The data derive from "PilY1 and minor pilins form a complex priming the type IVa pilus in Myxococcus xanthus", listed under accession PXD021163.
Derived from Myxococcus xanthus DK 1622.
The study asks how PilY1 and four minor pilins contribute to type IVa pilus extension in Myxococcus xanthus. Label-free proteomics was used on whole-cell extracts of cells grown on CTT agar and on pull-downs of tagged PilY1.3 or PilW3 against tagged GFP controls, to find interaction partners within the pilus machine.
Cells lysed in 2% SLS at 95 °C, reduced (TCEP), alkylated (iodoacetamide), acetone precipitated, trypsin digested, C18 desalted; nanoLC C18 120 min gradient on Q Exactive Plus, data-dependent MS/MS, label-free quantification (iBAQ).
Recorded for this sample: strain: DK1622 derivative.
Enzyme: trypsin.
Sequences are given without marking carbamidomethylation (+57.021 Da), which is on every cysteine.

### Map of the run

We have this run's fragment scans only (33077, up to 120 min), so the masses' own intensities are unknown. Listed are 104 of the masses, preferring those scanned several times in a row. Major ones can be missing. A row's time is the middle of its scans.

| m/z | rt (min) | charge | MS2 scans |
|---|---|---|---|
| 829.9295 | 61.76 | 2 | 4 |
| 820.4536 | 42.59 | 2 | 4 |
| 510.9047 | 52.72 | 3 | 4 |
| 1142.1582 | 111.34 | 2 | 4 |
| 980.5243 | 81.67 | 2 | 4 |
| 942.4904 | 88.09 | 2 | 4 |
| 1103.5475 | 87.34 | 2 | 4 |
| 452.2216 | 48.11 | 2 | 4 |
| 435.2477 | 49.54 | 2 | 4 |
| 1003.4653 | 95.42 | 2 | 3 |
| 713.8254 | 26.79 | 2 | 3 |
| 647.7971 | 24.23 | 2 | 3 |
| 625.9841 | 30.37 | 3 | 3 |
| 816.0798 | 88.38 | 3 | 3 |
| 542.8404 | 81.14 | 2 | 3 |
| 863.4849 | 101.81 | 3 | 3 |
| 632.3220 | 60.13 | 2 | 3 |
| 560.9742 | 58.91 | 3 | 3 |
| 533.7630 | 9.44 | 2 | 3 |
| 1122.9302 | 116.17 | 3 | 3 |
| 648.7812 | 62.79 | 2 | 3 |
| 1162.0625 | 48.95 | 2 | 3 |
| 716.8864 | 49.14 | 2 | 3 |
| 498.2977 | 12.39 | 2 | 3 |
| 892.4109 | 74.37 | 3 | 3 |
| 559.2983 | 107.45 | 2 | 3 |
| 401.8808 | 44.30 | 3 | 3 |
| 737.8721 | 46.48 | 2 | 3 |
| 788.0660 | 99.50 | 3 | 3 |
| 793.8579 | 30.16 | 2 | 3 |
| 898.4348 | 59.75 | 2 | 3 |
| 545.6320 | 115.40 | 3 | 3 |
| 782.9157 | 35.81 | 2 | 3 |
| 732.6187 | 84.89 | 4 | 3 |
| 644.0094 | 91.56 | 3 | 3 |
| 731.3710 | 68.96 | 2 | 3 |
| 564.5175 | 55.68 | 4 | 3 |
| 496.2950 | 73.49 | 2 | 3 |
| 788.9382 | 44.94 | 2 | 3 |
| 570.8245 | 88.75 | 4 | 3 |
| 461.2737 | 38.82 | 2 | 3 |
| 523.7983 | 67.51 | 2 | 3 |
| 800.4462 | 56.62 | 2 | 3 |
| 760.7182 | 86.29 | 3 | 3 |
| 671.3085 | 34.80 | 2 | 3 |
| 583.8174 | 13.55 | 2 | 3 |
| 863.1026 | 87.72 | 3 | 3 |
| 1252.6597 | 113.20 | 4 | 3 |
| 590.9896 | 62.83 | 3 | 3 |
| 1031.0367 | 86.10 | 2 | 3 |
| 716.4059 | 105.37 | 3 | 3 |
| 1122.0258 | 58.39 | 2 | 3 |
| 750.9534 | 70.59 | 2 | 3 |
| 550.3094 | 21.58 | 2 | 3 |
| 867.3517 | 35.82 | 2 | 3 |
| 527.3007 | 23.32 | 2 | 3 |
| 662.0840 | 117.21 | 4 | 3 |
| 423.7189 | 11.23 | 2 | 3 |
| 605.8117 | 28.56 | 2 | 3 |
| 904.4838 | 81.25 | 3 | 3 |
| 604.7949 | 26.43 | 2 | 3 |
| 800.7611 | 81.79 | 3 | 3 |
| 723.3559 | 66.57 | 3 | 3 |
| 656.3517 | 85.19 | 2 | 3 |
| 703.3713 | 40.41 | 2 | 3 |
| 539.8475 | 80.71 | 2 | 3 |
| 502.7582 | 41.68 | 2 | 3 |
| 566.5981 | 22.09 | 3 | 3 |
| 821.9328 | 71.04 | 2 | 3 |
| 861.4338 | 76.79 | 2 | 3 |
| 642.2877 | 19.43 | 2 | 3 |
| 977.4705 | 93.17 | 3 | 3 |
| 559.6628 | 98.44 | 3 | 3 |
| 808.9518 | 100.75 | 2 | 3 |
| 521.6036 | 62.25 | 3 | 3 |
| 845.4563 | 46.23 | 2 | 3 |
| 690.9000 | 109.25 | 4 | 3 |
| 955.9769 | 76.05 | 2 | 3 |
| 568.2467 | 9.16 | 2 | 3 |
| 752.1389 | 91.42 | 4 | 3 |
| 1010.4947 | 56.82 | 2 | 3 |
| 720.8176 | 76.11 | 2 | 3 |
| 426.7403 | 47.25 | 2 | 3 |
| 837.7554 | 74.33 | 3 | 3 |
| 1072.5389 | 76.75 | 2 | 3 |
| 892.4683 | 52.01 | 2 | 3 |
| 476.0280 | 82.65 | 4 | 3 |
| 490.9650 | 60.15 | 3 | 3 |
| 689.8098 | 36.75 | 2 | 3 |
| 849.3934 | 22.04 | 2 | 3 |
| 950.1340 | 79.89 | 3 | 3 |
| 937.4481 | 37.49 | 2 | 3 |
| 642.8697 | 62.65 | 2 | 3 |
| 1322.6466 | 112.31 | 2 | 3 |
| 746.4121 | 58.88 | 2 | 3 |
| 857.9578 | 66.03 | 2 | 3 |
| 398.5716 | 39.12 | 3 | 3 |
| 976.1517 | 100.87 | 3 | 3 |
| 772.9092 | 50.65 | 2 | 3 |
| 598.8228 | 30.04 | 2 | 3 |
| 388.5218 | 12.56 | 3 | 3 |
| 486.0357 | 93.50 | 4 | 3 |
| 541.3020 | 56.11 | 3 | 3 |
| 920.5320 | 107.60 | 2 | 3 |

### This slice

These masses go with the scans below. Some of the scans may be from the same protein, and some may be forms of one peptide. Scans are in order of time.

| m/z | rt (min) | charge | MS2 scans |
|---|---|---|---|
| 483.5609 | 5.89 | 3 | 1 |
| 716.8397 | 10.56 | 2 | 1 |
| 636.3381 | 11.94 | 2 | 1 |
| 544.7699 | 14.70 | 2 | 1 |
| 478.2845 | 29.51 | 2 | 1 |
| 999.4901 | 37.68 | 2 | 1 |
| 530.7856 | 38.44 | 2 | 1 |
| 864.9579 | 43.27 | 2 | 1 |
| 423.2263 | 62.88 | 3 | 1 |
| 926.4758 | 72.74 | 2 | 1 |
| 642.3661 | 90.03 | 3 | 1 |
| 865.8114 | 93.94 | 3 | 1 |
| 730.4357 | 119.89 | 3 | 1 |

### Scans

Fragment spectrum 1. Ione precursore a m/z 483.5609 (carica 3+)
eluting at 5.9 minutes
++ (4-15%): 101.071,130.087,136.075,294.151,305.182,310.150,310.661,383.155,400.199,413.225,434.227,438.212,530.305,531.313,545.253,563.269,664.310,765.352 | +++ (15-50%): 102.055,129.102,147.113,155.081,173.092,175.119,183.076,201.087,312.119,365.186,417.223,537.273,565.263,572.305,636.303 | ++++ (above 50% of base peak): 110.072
Fragment matches: 102.055 -> immonium E, 110.072 -> immonium H, 129.102 -> y1-18, 130.087 -> y1-17, 147.113 -> y1, 155.081 -> b2-18, 173.092 -> b2, 305.182 -> y3, 310.150 -> b3, 434.227 -> y4, 438.212 -> b5, 537.273 -> b6, 545.253 -> y5-18, 563.269 -> y5, 664.310 -> y6, 765.352 -> y7
Best candidate: ATHGAVM[Oxidation]TTEEGTK
Conf.: high
Protein: Methyl-accepting chemotaxis protein (MXAN_6950, Q1CX08)

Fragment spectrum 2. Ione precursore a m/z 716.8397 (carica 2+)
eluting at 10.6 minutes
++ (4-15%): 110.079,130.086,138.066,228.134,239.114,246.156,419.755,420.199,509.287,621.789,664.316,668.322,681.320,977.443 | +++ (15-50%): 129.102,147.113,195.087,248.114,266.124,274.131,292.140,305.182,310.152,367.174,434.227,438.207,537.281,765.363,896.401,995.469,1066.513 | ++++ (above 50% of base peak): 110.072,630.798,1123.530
Against scan 1, this peptide measures about 16.00 Da lighter. Shared peaks include scan 1's b3, b5, b6, y1, y3, y4, y6 and y7.
Fragment matches: 110.072 -> immonium H, 129.102 -> y1-18, 130.086 -> y1-17, 147.113 -> y1, 195.087 -> int HG, 228.134 -> int GAV, 239.114 -> int TH, 266.124 -> int HGA, 292.140 -> b3-18, 305.182 -> y3, 310.152 -> b3, 367.174 -> b4, 420.199 -> b5-18, 434.227 -> y4, 438.207 -> b5, 509.287 -> a6, 537.281 -> b6, 621.789 -> y12-18^2, 630.798 -> y12^2, 664.316 -> y6, 668.322 -> b7, 681.320 -> y13^2, 765.363 -> y7, 896.401 -> y8, 995.469 -> y9, 1066.513 -> y10, 1123.530 -> y11
Best candidate: ATHGAVMTTEEGTK
Conf.: high
Protein: Methyl-accepting chemotaxis protein (MXAN_6950, Q1CX08)

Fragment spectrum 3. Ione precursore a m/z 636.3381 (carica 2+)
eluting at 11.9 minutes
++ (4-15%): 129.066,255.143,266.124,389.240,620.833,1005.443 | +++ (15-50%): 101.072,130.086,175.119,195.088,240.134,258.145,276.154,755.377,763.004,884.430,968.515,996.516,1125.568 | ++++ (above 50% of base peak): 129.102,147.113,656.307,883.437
Fragment matches: 101.072 -> immonium Q, 129.102 -> y1-18, 130.086 -> y1-17, 147.113 -> y1, 258.145 -> y2-18, 276.154 -> y2, 389.240 -> y3, 656.307 -> b5, 755.377 -> b6, 883.437 -> b7, 996.516 -> b8, 1125.568 -> b9
Best candidate: RQQNEVQLEK
Conf.: high
Protein: Methyl-accepting chemotaxis protein (MXAN_6950, Q1CX08)

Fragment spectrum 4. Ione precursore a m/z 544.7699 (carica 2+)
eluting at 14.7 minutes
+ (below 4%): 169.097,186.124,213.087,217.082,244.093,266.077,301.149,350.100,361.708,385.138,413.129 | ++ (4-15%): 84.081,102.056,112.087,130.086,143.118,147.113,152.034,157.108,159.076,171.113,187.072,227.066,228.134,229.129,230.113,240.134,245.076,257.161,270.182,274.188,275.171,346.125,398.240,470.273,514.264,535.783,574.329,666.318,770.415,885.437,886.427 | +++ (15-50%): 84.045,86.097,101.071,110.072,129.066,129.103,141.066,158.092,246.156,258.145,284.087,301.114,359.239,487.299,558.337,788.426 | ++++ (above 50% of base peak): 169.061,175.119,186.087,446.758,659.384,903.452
Fragment matches: 84.045 -> immonium E-18, 86.097 -> immonium L/I, 101.071 -> immonium Q, 102.056 -> immonium E, 112.087 -> immonium R-17, 157.108 -> y1-18, 158.092 -> a2, 169.061 -> b2-17, 175.119 -> y1, 186.087 -> b2, 217.082 -> int DE-28, 227.066 -> int DE-18, 229.129 -> y2-17, 244.093 -> int QD, 245.076 -> int DE, 246.156 -> y2, 284.087 -> b3-17, 301.114 -> b3, 301.149 -> int TAQ, 346.125 -> int DET, 359.239 -> y3, 413.129 -> b4-17, 470.273 -> y4-17, 487.299 -> y4, 558.337 -> y5, 659.384 -> y6, 770.415 -> y7-18, 788.426 -> y7, 885.437 -> y8-18, 886.427 -> y8-17, 903.452 -> y8
Best candidate: GQDETAQLAR
Conf.: high
Protein: Methyl-accepting chemotaxis protein (MXAN_6950, Q1CX08)

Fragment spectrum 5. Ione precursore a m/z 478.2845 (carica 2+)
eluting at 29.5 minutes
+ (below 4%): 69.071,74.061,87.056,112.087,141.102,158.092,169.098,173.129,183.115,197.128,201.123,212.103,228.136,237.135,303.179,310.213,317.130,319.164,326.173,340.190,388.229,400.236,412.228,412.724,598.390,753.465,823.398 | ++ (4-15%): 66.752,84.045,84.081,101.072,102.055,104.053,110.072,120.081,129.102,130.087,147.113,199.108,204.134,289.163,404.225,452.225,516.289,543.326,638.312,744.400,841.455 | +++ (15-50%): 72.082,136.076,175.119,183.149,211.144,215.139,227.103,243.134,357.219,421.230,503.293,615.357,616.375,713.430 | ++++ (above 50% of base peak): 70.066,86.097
Fragment matches: 70.066 -> immonium P, 72.082 -> immonium V, 74.061 -> immonium T, 84.045 -> immonium E-18, 86.097 -> immonium L/I, 101.072 -> immonium Q, 102.055 -> immonium E, 112.087 -> immonium R-17, 158.092 -> y1-17, 173.129 -> int VT-28, 175.119 -> y1, 183.149 -> int PI-28, 199.108 -> int EP-28, 201.123 -> int VT, 211.144 -> int PI, 215.139 -> a2, 227.103 -> int EP, 243.134 -> b2, 303.179 -> y2, 310.213 -> int PIV, 340.190 -> b3, 357.219 -> y6^2, 404.225 -> y3, 503.293 -> y4, 616.375 -> y5, 713.430 -> y6
Best candidate: LEPIVTQR
Conf.: high
Protein: Methyl-accepting chemotaxis protein (MXAN_6950, Q1CX08)

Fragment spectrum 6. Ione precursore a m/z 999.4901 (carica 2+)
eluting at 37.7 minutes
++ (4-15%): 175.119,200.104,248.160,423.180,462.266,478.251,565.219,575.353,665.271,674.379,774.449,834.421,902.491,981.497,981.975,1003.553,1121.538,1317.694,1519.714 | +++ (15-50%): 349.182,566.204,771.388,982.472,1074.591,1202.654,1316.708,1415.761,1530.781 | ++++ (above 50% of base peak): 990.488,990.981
Fragment matches: 175.119 -> y1, 200.104 -> b2, 349.182 -> y3, 462.266 -> y4, 565.219 -> b5-18, 566.204 -> b5-17, 575.353 -> y5, 665.271 -> b6-17, 774.449 -> y7, 834.421 -> y15^2, 902.491 -> y8, 990.488 -> precursor-18^2, 990.981 -> precursor-17^2, 1003.553 -> y9, 1074.591 -> y10, 1202.654 -> y11, 1316.708 -> y12, 1415.761 -> y13, 1519.714 -> b14-17, 1530.781 -> y14
Best candidate: QAMHDVNQATQQALISSR
Conf.: high
Protein: Methyl-accepting chemotaxis protein (MXAN_6950, Q1CX08)

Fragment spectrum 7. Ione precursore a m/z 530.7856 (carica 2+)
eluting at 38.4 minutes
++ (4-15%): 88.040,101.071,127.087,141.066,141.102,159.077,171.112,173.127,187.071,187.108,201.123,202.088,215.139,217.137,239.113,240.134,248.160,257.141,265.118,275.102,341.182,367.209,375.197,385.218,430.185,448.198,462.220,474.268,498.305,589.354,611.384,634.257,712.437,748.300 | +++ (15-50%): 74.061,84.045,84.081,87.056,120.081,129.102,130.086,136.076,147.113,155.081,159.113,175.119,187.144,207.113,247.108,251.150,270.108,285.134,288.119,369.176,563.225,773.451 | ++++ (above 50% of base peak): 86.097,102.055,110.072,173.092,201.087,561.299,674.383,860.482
Fragment matches: 84.045 -> immonium E-18, 86.097 -> immonium L/I, 102.055 -> immonium E, 159.113 -> int SV-28, 171.112 -> int VA, 173.092 -> a2, 173.127 -> int LS-28, 175.119 -> y1, 187.108 -> int SV, 201.087 -> b2, 201.123 -> int LS, 270.108 -> b3-18, 288.119 -> b3, 369.176 -> b4-18, 375.197 -> y3, 474.268 -> y4, 561.299 -> y5, 674.383 -> y6, 773.451 -> y7, 860.482 -> y8
Best candidate: AESVLSVAER
Conf.: high
Protein: Methyl-accepting chemotaxis protein (MXAN_6027, Q1CZL1)
Probable second peptide in the scan: HFYDANETILHTK (3+, m/z 530.26): 147.113 -> y1, 248.160 -> y2, 285.134 -> b2, 385.218 -> y3, 448.198 -> b3, 498.305 -> y4, 563.225 -> b4, 611.384 -> y5, 712.437 -> y6, 748.300 -> b6

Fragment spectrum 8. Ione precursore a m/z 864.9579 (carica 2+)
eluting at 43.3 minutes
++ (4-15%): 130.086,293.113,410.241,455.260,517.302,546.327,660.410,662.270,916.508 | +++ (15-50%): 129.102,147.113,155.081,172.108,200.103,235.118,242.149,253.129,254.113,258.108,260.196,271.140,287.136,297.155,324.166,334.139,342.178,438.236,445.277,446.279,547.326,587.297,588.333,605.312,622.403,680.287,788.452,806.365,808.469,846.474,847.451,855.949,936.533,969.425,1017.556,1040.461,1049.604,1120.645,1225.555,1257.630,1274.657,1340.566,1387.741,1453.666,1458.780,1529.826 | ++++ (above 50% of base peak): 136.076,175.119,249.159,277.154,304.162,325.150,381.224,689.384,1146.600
Fragment matches: 129.102 -> y1-18, 130.086 -> y1-17, 147.113 -> y1, 172.108 -> a2, 200.103 -> b2, 242.149 -> int LQ, 253.129 -> b3-18, 254.113 -> b3-17, 258.108 -> int QE, 260.196 -> y2, 271.140 -> b3, 324.166 -> b4-18, 325.150 -> b4-17, 342.178 -> b4, 438.236 -> b5-17, 455.260 -> b5, 517.302 -> y4, 588.333 -> y5, 689.384 -> y6, 788.452 -> y7, 855.949 -> precursor-18^2, 916.508 -> y8, 1017.556 -> y9, 1146.600 -> y10, 1257.630 -> y11-17, 1274.657 -> y11, 1387.741 -> y12, 1458.780 -> y13, 1529.826 -> y14
Best candidate: QAAALQETQVTAQEIK
Conf.: high
Protein: Methyl-accepting chemotaxis protein (MXAN_6027, Q1CZL1)
Probable second peptide in the scan: IYLDGQAYTTQDADR (2+, m/z 865.40): 175.119 -> y1, 277.154 -> b2, 806.365 -> y7, 969.425 -> y8, 1040.461 -> y9, 1340.566 -> y12

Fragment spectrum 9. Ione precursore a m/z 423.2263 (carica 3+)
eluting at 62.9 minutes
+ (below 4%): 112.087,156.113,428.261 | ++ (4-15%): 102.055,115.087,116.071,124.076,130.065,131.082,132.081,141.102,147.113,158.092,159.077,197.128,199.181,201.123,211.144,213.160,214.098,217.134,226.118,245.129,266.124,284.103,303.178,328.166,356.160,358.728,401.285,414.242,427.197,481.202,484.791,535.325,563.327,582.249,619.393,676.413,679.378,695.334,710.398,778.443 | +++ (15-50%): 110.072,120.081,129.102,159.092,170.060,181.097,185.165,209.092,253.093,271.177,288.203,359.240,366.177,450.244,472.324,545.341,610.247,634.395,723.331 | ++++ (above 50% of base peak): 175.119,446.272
Fragment matches: 102.055 -> immonium E, 110.072 -> immonium H, 112.087 -> immonium R-17, 131.082 -> int SA-28, 158.092 -> y1-17, 159.077 -> int SA, 175.119 -> y1, 185.165 -> int LV-28, 213.160 -> int LV, 253.093 -> b2, 271.177 -> y2-17, 288.203 -> y2, 359.240 -> y3, 366.177 -> b3, 428.261 -> y4-18, 446.272 -> y4, 481.202 -> b4, 545.341 -> y5, 582.249 -> a5, 610.247 -> b5, 695.334 -> a6, 723.331 -> b6
Best candidate: DHIDELVSALR
Conf.: high
Protein: Methyl-accepting chemotaxis protein (MXAN_6027, Q1CZL1)

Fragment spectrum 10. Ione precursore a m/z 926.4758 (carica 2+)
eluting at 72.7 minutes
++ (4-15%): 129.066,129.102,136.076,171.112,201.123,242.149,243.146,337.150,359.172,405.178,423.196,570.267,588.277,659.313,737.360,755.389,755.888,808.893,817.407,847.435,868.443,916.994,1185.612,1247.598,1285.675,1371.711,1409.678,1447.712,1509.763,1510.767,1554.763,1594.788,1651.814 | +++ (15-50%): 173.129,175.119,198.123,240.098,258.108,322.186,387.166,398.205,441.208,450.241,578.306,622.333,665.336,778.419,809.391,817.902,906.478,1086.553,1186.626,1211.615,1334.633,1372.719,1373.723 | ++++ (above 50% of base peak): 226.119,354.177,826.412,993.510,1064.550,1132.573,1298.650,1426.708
Fragment matches: 173.129 -> a2, 175.119 -> y1, 198.123 -> int PQ-28, 201.123 -> b2, 226.119 -> int PQ, 242.149 -> int QL, 322.186 -> y2, 354.177 -> int PQQ, 441.208 -> int PQQS, 450.241 -> y3, 578.306 -> y4, 588.277 -> int PQQSF, 659.313 -> int PQQSFA, 665.336 -> y5, 778.419 -> y6, 817.407 -> y14-18^2, 817.902 -> y14-17^2, 826.412 -> y14^2, 906.478 -> y7, 993.510 -> y8, 1064.550 -> y9, 1211.615 -> y10, 1298.650 -> y11, 1409.678 -> y12-17, 1426.708 -> y12, 1554.763 -> y13, 1651.814 -> y14
Best candidate: SLPQQSFASQLSQQFR
Conf.: high
Protein: Methyl-accepting chemotaxis protein (MXAN_6027, Q1CZL1)
Probable second peptide in the scan: EQFLSDPNALDATFQR (2+, m/z 926.45): 258.108 -> b2, 405.178 -> b3, 622.333 -> y5, 737.360 -> y6, 1132.573 -> y10, 1247.598 -> y11, 1334.633 -> y12, 1447.712 -> y13, 1594.788 -> y14

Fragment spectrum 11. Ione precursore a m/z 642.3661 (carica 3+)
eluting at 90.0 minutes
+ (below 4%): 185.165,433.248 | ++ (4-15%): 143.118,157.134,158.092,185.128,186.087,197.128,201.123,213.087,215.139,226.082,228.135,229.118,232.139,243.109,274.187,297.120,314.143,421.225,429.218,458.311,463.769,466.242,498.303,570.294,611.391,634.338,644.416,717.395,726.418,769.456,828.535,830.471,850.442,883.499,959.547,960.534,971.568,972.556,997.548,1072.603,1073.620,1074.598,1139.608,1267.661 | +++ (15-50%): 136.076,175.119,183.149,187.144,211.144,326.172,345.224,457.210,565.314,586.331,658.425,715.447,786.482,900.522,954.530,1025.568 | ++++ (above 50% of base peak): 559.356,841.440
Fragment matches: 157.134 -> int IA-28, 158.092 -> y1-17, 175.119 -> y1, 185.128 -> int IA, 186.087 -> int AN, 187.144 -> int TL-28, 197.128 -> int TL-18, 201.123 -> int VT, 215.139 -> int TL, 228.135 -> int QV, 229.118 -> int LD, 243.109 -> int NQ, 274.187 -> y2, 345.224 -> y3, 421.225 -> b7^2, 458.311 -> y4, 498.303 -> b4, 559.356 -> y5, 611.391 -> b5, 634.338 -> b11^2, 658.425 -> y6, 726.418 -> b6, 769.456 -> y7-17, 786.482 -> y7, 841.440 -> b7, 883.499 -> y8-17, 900.522 -> y8, 954.530 -> b8, 971.568 -> y9, 1025.568 -> b9, 1139.608 -> b10, 1267.661 -> b11
Best candidate: VRELLDDIANQVTLAVR
Conf.: high
Protein: Methyl-accepting chemotaxis protein (MXAN_6027, Q1CZL1)

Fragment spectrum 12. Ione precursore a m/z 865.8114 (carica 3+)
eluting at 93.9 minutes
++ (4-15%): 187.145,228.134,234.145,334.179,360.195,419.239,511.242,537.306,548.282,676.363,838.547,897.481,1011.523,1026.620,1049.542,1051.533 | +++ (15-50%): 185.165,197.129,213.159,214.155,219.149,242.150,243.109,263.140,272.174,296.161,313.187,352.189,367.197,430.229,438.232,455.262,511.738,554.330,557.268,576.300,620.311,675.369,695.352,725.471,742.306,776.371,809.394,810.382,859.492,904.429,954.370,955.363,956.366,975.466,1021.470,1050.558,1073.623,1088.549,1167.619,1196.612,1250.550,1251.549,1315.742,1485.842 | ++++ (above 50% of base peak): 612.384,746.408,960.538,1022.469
Fragment matches: 214.155 -> a2, 234.145 -> y2, 242.150 -> b2, 296.161 -> b3-17, 313.187 -> b3, 367.197 -> b4-17, 438.232 -> b5-17, 455.262 -> b5, 554.330 -> b6, 576.300 -> y5, 675.369 -> y6, 746.408 -> y7, 859.492 -> y8, 897.481 -> b9, 960.538 -> y9, 1011.523 -> b10, 1073.623 -> y10, 1167.619 -> b12, 1485.842 -> y14
Best candidate: QIAAAVSQQNVGINQITLAVNDLSK
Conf.: high
Protein: Methyl-accepting chemotaxis protein (MXAN_6027, Q1CZL1)
Probable second peptide in the scan: WENPPTKEDVTLVLAQMQEAAAR (3+, m/z 866.44): 776.371 -> y7, 904.429 -> y8, 975.466 -> y9, 1088.549 -> y10

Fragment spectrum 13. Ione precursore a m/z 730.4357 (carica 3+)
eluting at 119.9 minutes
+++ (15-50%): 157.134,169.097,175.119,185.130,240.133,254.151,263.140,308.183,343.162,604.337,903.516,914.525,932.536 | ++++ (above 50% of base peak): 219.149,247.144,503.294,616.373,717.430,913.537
Fragment matches: 157.134 -> int AL-28, 175.119 -> y1, 185.130 -> int AL, 219.149 -> a2, 247.144 -> b2, 503.294 -> y5, 604.337 -> y6, 717.430 -> y7, 913.537 -> y9-18, 914.525 -> y9-17
Best candidate: FVLVTALISATAATLLTGVATR
Conf.: low
Protein: Methyl-accepting chemotaxis protein (MXAN_6027, Q1CZL1), if the peptide is right

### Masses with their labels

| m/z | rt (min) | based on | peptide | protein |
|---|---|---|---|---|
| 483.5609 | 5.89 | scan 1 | ATHGAVM[Oxidation]TTEEGTK | Methyl-accepting chemotaxis protein (Q1CX08) |
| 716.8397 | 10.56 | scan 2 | ATHGAVMTTEEGTK | Methyl-accepting chemotaxis protein (Q1CX08) |
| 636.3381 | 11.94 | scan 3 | RQQNEVQLEK | Methyl-accepting chemotaxis protein (Q1CX08) |
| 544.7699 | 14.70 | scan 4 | GQDETAQLAR | Methyl-accepting chemotaxis protein (Q1CX08) |
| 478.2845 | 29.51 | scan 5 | LEPIVTQR | Methyl-accepting chemotaxis protein (Q1CX08) |
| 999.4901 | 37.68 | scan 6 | QAMHDVNQATQQALISSR | Methyl-accepting chemotaxis protein (Q1CX08) |
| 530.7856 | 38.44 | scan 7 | AESVLSVAER | Methyl-accepting chemotaxis protein (Q1CZL1) |
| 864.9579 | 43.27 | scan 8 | QAAALQETQVTAQEIK | Methyl-accepting chemotaxis protein (Q1CZL1) |
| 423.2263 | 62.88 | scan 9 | DHIDELVSALR | Methyl-accepting chemotaxis protein (Q1CZL1) |
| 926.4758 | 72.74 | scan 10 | SLPQQSFASQLSQQFR | Methyl-accepting chemotaxis protein (Q1CZL1) |
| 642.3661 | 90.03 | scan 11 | VRELLDDIANQVTLAVR | Methyl-accepting chemotaxis protein (Q1CZL1) |
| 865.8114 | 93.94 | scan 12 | QIAAAVSQQNVGINQITLAVNDLSK | Methyl-accepting chemotaxis protein (Q1CZL1) |
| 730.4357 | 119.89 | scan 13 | FVLVTALISATAATLLTGVATR (uncertain) | Methyl-accepting chemotaxis protein (Q1CZL1), if the peptide is right |

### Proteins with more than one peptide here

- Scans 1, 2, 3, 4, 5 and 6: 5 peptides of Methyl-accepting chemotaxis protein (MXAN_6950, Q1CX08). These scans cover residues 109-116, 233-242, 251-260, 443-456 and 505-522 of its 547 residues.
- Scans 7, 8, 9, 10, 11 and 12: 6 peptides of Methyl-accepting chemotaxis protein (MXAN_6027, Q1CZL1). These scans cover residues 2-17, 167-177, 283-298, 308-317, 416-432 and 471-495 of its 531 residues. Scan 13 may belong here too.